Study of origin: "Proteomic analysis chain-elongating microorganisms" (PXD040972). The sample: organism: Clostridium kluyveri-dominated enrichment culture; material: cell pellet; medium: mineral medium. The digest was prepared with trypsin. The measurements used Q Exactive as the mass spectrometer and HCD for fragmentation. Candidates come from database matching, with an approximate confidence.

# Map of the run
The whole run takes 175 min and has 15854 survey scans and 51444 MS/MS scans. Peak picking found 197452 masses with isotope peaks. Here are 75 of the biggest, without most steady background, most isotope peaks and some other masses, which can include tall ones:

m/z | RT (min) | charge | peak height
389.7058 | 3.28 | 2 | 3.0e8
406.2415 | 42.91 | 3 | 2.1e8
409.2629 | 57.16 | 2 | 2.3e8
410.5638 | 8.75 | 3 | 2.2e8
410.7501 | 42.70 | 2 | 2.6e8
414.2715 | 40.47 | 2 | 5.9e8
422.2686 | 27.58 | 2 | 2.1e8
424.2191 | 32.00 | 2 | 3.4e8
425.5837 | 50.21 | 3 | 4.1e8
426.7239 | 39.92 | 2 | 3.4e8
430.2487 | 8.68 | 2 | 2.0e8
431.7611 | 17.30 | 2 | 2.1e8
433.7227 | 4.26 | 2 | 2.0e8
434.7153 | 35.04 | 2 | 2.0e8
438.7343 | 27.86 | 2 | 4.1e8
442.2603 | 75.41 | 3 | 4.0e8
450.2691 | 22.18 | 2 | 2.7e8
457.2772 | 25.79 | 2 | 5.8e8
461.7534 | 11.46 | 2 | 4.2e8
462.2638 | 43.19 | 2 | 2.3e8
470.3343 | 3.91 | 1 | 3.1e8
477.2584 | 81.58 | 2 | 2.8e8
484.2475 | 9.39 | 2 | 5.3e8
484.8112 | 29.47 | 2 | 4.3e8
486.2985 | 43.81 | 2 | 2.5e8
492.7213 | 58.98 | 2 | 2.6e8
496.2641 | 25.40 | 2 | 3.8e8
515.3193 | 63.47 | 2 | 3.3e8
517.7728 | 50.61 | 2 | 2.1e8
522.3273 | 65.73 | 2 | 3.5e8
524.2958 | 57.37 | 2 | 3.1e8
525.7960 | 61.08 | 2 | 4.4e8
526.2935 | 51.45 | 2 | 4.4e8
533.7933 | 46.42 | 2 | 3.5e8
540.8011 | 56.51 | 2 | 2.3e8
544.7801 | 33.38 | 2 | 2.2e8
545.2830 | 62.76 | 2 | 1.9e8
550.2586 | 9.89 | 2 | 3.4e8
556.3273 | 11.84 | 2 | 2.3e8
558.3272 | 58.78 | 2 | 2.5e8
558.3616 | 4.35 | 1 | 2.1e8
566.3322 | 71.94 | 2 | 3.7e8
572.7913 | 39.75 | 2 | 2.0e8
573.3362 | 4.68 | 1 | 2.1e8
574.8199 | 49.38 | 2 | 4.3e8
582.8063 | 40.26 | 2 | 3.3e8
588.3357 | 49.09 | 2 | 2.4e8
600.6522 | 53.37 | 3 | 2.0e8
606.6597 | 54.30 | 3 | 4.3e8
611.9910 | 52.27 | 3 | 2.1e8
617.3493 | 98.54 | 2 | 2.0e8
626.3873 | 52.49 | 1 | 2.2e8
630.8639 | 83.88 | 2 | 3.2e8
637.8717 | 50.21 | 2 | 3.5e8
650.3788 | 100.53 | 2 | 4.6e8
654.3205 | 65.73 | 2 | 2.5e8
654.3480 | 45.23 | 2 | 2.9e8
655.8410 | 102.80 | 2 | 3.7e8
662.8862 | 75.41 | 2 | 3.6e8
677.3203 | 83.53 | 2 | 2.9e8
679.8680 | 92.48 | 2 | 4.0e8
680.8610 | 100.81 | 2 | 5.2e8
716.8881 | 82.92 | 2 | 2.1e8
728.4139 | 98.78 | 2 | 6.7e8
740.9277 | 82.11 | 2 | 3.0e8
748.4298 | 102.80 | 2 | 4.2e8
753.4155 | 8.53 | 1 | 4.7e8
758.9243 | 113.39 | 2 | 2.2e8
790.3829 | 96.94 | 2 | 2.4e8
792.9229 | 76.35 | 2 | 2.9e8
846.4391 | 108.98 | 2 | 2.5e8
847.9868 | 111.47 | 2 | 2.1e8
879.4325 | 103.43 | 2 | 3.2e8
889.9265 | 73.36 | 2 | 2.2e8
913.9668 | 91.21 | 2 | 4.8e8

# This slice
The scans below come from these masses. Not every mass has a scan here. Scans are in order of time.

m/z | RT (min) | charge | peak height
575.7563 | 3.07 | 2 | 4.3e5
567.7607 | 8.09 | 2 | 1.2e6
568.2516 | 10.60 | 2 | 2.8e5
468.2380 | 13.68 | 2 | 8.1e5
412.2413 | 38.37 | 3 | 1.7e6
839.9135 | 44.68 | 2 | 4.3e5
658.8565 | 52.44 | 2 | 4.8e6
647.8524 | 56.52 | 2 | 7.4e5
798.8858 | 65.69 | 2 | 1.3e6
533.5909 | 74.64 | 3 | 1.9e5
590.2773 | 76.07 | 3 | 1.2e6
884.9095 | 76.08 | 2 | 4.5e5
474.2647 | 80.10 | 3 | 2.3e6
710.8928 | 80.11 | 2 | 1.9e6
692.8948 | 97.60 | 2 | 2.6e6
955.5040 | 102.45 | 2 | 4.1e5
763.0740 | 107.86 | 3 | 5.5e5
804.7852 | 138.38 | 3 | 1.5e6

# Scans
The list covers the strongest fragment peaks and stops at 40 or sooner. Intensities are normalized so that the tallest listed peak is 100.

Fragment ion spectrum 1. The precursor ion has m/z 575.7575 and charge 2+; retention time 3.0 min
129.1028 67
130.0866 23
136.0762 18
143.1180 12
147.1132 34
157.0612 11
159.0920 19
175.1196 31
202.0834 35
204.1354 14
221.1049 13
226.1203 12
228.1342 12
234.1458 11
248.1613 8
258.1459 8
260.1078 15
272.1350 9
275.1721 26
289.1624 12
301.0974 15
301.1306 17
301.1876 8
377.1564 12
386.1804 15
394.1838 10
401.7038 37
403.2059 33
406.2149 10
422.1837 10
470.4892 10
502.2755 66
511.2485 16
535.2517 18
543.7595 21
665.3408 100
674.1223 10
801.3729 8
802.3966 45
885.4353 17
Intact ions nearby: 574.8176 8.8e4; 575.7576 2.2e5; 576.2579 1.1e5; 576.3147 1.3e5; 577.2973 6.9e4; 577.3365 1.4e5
Rank 1: SNM[Oxidation]HYVNNR
How sure: almost certain
Annotation: Imm-Y 136.0762, y1 175.1196, b2 202.0834, y2-NH3 272.1350, y2 289.1624, internal HY 301.1306, y3-NH3 386.1804, y6^2 401.7038, y3 403.2059, y4 502.2755, precursor-CH4SO^2 543.7595, y5 665.3408, y6 802.3966, y7-CH4SO 885.4353

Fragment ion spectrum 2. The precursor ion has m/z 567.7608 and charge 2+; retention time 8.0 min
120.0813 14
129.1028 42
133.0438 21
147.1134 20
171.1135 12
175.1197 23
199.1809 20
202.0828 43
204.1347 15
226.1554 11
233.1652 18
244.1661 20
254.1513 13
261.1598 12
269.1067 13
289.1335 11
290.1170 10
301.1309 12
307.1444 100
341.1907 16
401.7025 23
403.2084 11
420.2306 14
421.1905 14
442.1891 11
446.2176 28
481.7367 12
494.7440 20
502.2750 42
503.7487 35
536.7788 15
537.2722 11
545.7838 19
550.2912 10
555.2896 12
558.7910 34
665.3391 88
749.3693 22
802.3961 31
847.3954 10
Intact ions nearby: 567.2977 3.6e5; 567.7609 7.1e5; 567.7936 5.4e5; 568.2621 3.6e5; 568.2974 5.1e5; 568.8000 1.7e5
Relative to scan 1, the neutral mass is about 15.99 Da lighter. Recurring here: scan 1's b2, y1, y3, y4, y5, y6 and y6^2.
Rank 1: SNMHYVNNR
How sure: almost certain
Annotation: y1 175.1197, b2 202.0828, y6^2 401.7025, y3 403.2084, y4 502.2750, y5 665.3391, y6 802.3961

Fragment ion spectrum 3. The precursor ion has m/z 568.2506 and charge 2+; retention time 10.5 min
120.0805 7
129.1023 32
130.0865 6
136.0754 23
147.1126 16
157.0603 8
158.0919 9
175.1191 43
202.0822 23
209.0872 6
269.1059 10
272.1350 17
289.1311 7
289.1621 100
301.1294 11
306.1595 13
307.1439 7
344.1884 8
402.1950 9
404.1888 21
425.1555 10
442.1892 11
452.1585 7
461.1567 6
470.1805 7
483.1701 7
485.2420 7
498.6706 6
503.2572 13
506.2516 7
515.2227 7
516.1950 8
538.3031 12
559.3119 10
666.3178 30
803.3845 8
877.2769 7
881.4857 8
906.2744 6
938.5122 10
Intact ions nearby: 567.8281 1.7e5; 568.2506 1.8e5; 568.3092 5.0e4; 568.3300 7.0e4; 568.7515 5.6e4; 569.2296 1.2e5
Against scan 2, the neutral mass is about 0.98 Da heavier. Shared peaks include that scan's b2 and y1. Shifted by that mass, divided by the ion's charge: scan 2's y3 to 404.1888, y4 to 503.2572, y5 to 666.3178, y6 to 803.3845, y6^2 to 402.1950.
Rank 1: SNMHYVN[Deamidated]NR
How sure: almost certain
Annotation: Imm-Y 136.0754, y1-NH3 158.0919, y1 175.1191, b2 202.0822, internal MH 269.1059, y2-NH3 272.1350, y2 289.1621, internal HY 301.1294, y6^2 402.1950, y3 404.1888, a4 442.1892, b4 470.1805, y4 503.2572, internal HYVN[Deamidated] 515.2227, y5 666.3178, y6 803.3845

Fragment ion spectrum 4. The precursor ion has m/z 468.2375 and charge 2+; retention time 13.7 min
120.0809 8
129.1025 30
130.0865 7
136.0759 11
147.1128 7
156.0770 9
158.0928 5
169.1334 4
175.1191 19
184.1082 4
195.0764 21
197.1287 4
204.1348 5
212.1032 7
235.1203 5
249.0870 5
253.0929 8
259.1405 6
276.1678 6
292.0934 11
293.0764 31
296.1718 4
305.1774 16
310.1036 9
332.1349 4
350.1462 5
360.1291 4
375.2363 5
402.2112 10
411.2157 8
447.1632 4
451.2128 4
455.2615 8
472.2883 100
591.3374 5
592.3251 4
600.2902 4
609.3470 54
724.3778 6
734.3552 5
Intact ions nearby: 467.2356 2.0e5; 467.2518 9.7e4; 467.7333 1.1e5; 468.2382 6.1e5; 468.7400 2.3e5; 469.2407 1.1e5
Rank 1: NPDHPVTR
How sure: almost certain
Annotation: y1-NH3 158.0928, internal PV-CO 169.1334, y1 175.1191, a2 184.1082, b2-NH3 195.0764, internal PV 197.1287, b2 212.1032, internal HP 235.1203, internal DH 253.0929, y2-NH3 259.1405, y2 276.1678, y5-H2O^2 296.1718, y5^2 305.1774, b3-NH3 310.1036, internal PDH 350.1462, y3 375.2363, y7-H2O^2 402.2112, y7^2 411.2157, b4-NH3 447.1632, y4-NH3 455.2615, y4 472.2883, y5-H2O 591.3374, y5-NH3 592.3251, y5 609.3470, y6 724.3778

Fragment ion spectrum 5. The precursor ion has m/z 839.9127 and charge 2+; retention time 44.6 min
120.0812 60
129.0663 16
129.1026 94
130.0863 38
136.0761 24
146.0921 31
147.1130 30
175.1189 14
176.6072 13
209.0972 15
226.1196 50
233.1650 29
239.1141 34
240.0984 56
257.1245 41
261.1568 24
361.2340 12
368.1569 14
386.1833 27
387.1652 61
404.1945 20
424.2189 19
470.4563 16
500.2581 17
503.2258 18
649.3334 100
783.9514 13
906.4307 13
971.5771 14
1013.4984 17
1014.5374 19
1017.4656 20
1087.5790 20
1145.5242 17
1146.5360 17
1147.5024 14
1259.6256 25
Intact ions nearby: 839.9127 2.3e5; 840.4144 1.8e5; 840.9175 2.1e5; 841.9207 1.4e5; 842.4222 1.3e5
Rank 1: QQFIQQQEPQYNK
How sure: almost certain
Annotation: Imm-F 120.0812, y1-H2O 129.1026, y1-NH3 130.0863, Imm-Y 136.0761, y1 147.1130, internal PQ 226.1196, b2-H2O 239.1141, b2-NH3 240.0984, b2 257.1245, y2 261.1568, b3-H2O 386.1833, b3-NH3 387.1652, b3 404.1945, y3 424.2189, b4-NH3 500.2581, internal PQYN 503.2258, y5 649.3334, y7 906.4307, y8-NH3 1017.4656, y9-NH3 1145.5242, y9-NH3 isotope 1146.5360

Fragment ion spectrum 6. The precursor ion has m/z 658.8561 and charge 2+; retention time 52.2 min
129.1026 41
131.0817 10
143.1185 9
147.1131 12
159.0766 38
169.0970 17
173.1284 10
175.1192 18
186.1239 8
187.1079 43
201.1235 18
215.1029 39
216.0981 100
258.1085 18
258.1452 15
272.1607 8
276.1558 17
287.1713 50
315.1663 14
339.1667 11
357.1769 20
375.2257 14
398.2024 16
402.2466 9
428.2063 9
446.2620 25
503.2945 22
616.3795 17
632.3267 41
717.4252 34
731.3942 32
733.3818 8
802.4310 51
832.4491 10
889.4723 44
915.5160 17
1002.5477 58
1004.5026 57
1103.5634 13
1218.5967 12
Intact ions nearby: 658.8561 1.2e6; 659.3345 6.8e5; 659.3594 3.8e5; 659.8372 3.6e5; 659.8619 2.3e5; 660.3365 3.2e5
Rank 1: TGGVSIAVGEAVEK
How sure: almost certain
Annotation: y1-H2O 129.1026, a2 131.0817, y1 147.1131, b2 159.0766, internal VS-H2O 169.0970, internal SI-CO 173.1284, internal VS 187.1079, internal SI 201.1235, b3 216.0981, internal GEA 258.1085, y2-H2O 258.1452, internal SIA 272.1607, y2 276.1558, a4 287.1713, b4 315.1663, internal AVGE 357.1769, y3 375.2257, y4 446.2620, y6 632.3267, y7 731.3942, y8 802.4310, y9 915.5160, y10 1002.5477
Probable co-eluting peptide: VDVDGDTLTVQR (2+, m/z 659.34): y1 175.1192, b2 215.1029, y3 402.2466, y4 503.2945, y5 616.3795, y6 717.4252, y7 832.4491, y8 889.4723, y9 1004.5026, y10 1103.5634, y11 1218.5967

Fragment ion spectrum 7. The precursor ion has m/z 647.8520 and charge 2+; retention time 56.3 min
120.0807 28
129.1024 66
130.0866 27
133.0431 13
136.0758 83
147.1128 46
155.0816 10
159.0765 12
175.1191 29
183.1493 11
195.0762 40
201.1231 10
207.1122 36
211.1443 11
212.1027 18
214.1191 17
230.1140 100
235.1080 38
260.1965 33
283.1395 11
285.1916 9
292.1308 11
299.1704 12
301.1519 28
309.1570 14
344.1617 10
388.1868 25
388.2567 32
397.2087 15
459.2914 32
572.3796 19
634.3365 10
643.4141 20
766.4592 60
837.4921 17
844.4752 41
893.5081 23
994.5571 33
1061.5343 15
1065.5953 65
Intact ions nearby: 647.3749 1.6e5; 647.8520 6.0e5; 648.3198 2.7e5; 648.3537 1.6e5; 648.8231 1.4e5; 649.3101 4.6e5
Rank 1: TQATSYALAGALK
How sure: almost certain
Annotation: y1-H2O 129.1024, y1-NH3 130.0866, Imm-Y 136.0758, y1 147.1128, internal YA-CO 207.1122, b2-H2O 212.1027, b2 230.1140, internal YA 235.1080, y2 260.1965, b3-H2O 283.1395, b3 301.1519, y4 388.2567, y5 459.2914, y6 572.3796, y7 643.4141, y9 893.5081, y10 994.5571, y11 1065.5953

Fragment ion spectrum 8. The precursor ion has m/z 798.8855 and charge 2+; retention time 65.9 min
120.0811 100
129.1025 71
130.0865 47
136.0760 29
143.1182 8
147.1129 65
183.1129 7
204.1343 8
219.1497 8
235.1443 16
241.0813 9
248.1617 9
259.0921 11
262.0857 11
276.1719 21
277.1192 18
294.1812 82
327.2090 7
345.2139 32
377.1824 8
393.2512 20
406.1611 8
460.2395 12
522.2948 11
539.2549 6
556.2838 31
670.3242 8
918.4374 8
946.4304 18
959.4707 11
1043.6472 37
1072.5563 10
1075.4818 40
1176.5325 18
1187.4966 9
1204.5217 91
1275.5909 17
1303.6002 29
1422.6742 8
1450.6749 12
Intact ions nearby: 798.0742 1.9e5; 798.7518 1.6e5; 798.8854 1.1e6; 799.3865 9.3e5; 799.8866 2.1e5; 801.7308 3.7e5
Rank 1: RVANDNEFEEVFK
How sure: almost certain
Annotation: Imm-F 120.0811, y1-H2O 129.1025, y1-NH3 130.0865, y1 147.1129, internal EE-H2O 241.0813, internal EE 259.0921, y2-H2O 276.1719, internal EF 277.1192, y2 294.1812, b3 327.2090, y3 393.2512, internal EFE 406.1611, y4 522.2948, b5-NH3 539.2549, b5 556.2838, b6 670.3242, a8 918.4374, b8 946.4304, b9 1075.4818, a10 1176.5325, b10-NH3 1187.4966, b10 1204.5217, a11 1275.5909, b11 1303.6002, y12-H2O 1422.6742, b12 1450.6749

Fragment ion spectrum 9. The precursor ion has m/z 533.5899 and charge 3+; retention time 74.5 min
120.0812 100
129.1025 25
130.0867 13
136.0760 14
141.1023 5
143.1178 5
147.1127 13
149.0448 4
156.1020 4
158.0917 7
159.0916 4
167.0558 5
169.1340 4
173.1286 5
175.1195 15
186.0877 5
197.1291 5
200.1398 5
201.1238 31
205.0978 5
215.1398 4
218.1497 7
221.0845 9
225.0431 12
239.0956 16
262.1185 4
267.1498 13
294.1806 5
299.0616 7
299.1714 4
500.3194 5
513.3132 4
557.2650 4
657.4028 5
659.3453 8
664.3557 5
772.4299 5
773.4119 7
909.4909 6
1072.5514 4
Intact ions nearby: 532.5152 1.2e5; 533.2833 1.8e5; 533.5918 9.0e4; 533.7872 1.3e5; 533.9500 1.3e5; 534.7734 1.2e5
Rank 1: RVAN[Deamidated]DNEFEEVFK at M+1
How sure: less likely
Other candidates: RVANDN[Deamidated]EFEEVFK at M+1 (less likely)
Annotation (top candidate): Imm-F 120.0812, y1-H2O 129.1025, y1-NH3 130.0867, y1 147.1127, y3^2 197.1291, y2 294.1806, b5 557.2650

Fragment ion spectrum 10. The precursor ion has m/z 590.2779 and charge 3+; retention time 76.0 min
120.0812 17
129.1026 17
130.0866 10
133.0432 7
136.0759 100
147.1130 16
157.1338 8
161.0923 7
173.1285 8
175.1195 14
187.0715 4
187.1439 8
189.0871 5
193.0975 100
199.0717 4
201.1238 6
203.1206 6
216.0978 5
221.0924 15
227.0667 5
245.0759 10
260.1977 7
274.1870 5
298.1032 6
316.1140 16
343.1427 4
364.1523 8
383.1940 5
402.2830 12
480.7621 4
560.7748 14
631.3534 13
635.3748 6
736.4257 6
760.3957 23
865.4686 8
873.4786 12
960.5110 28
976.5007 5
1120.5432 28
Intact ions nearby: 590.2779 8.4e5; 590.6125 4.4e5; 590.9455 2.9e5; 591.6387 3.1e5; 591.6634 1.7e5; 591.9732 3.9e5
Rank 1: GYEDAIC[Carbamidomethyl]SIENDKVR
How sure: almost certain
Annotation: Imm-C(cam) 133.0432, Imm-Y 136.0759, internal SI-CO 173.1285, y1 175.1195, internal DA 187.0715, a2 193.0975, internal SI 201.1238, b2 221.0924, internal ED-H2O 227.0667, internal ED 245.0759, y2 274.1870, internal EDA-H2O 298.1032, internal EDA 316.1140, y3 402.2830, y8^2 480.7621, y9^2 560.7748, y5 631.3534, y6 760.3957, y7 873.4786, y8 960.5110, y9 1120.5432

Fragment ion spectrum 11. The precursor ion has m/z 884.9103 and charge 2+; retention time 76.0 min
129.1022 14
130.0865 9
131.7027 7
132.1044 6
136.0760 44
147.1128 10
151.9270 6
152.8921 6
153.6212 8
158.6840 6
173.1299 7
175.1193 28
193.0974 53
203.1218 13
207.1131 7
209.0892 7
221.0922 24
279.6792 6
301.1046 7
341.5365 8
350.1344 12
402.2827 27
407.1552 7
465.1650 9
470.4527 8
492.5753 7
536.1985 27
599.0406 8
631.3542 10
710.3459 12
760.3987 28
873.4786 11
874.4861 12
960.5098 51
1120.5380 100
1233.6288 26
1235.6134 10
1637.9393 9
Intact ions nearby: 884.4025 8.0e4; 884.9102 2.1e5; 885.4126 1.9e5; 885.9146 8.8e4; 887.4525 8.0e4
Same neutral mass as scan 10, in a different charge state and at about the same time. Recurring here: scan 10's b2, y1, y3, y5, y6, y7, y8 and y9.
Rank 1: GYEDAIC[Carbamidomethyl]SIENDKVR
How sure: almost certain
Annotation: Imm-Y 136.0760, y1 175.1193, a2 193.0974, b2 221.0922, b3 350.1344, y3 402.2827, b4 465.1650, b5 536.1985, y5 631.3542, y12^2 710.3459, y6 760.3987, y7 873.4786, y8 960.5098, y9 1120.5380, y10 1233.6288

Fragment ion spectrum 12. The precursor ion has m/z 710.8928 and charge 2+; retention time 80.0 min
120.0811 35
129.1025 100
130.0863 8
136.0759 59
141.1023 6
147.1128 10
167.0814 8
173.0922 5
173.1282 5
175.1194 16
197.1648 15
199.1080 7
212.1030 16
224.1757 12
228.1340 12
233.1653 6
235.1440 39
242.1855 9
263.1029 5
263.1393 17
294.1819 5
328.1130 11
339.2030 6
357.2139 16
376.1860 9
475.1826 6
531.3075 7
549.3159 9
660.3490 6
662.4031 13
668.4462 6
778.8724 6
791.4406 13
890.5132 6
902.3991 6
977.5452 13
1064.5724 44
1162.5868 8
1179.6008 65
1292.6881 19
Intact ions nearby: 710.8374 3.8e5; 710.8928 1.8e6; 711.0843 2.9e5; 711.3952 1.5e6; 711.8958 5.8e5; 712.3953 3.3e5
Rank 1: KLN[Deamidated]SSVELFLNR
How sure: almost certain
Annotation: Imm-F 120.0811, y1 175.1194, b2-H2O 224.1757, internal LN 228.1340, b2 242.1855, b3-H2O 339.2030, b3 357.2139, y4-H2O 531.3075, y4 549.3159, y5 662.4031, y6 791.4406, y7 890.5132, y8 977.5452, y9 1064.5724, y10-NH3 1162.5868, y10 1179.6008, y11 1292.6881

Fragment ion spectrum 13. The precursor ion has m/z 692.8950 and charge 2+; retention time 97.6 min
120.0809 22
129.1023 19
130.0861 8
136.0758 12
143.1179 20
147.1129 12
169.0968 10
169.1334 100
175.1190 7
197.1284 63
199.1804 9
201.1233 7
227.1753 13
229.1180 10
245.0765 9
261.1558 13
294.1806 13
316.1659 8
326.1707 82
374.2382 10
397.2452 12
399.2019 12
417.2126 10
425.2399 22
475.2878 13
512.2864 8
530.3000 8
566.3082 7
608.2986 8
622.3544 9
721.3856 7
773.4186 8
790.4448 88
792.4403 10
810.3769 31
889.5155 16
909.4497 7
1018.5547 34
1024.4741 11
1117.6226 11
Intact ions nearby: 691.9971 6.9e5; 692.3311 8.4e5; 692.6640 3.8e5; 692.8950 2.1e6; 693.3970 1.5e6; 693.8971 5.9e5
Rank 1: GIPVEVPAFTLNK
How sure: almost certain
Annotation: Imm-F 120.0809, y1-H2O 129.1023, y1-NH3 130.0861, a2 143.1179, y1 147.1129, y2 261.1558, internal PAF 316.1659, internal PVE 326.1707, y3 374.2382, internal PAFT 417.2126, internal PVEV 425.2399, y4 475.2878, internal PAFTL 530.3000, y5 622.3544, y7-NH3 773.4186, y7 790.4448, y8 889.5155, y9 1018.5547, y10 1117.6226

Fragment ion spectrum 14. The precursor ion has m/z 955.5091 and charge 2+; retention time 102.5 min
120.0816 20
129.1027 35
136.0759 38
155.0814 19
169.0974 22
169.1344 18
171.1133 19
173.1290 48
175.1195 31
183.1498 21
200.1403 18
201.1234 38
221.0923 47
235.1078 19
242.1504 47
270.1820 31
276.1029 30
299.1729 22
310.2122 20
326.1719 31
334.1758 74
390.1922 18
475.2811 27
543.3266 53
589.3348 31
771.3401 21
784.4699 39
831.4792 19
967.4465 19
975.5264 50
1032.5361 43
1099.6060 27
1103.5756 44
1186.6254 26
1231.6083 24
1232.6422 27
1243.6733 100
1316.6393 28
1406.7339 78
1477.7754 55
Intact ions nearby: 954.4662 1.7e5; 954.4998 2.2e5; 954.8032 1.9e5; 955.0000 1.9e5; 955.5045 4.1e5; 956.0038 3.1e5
Rank 1: YGLVAYGSSLDQIGPLTR
How sure: almost certain
Annotation: Imm-Y 136.0759, internal GP 155.0814, internal GL 171.1133, internal SL-CO 173.1290, y1 175.1195, internal SL 201.1234, b2 221.0923, internal AY 235.1078, internal QI 242.1504, internal GLV 270.1820, internal QIG 299.1729, b3 334.1758, y5 543.3266, y7 784.4699, y10 1099.6060, y11 1186.6254, y12 1243.6733, y13 1406.7339, y14 1477.7754

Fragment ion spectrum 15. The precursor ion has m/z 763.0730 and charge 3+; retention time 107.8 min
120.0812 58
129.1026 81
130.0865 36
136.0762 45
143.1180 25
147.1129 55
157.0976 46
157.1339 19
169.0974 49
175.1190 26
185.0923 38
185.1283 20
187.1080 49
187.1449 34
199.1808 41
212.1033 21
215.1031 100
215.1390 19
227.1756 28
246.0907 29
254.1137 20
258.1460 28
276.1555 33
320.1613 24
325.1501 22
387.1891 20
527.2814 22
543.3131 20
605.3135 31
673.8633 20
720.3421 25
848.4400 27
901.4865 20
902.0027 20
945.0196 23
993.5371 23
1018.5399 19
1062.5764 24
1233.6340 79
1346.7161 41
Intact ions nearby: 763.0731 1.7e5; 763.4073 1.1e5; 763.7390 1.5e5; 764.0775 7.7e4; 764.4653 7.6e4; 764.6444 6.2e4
Rank 1: VDSPSGTALLLGNTIKDSIEEK
How sure: almost certain
Annotation: y1-H2O 129.1026, y1-NH3 130.0865, y1 147.1129, internal SP-CO 157.0976, internal AL-CO 157.1339, internal SP 185.0923, internal AL 185.1283, a2 187.1080, internal TI-CO 187.1449, internal LL-CO 199.1808, b2 215.1031, internal TI 215.1390, internal LL 227.1756, y2-H2O 258.1460, y2 276.1555, y3-H2O 387.1891, internal PSGTAL 527.2814, y5 605.3135, y12^2 673.8633, y6 720.3421, y7 848.4400, y18^2 945.0196, y19^2 993.5371, y9 1062.5764, y11 1233.6340, y12 1346.7161

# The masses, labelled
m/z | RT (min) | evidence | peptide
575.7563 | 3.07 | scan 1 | SNM[Oxidation]HYVNNR
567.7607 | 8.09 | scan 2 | SNMHYVNNR
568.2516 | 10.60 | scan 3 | SNMHYVN[Deamidated]NR
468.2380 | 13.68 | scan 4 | NPDHPVTR
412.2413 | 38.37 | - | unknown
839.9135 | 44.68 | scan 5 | QQFIQQQEPQYNK
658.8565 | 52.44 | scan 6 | TGGVSIAVGEAVEK
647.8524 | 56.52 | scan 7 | TQATSYALAGALK
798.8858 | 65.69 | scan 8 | RVANDNEFEEVFK
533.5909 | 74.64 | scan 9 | RVAN[Deamidated]DNEFEEVFK at M+1 (only a guess)
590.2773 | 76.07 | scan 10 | GYEDAIC[Carbamidomethyl]SIENDKVR
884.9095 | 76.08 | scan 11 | GYEDAIC[Carbamidomethyl]SIENDKVR
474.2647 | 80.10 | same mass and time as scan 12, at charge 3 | KLN[Deamidated]SSVELFLNR
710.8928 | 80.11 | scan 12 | KLN[Deamidated]SSVELFLNR
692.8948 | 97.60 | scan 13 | GIPVEVPAFTLNK
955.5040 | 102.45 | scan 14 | YGLVAYGSSLDQIGPLTR
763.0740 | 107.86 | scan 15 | VDSPSGTALLLGNTIKDSIEEK
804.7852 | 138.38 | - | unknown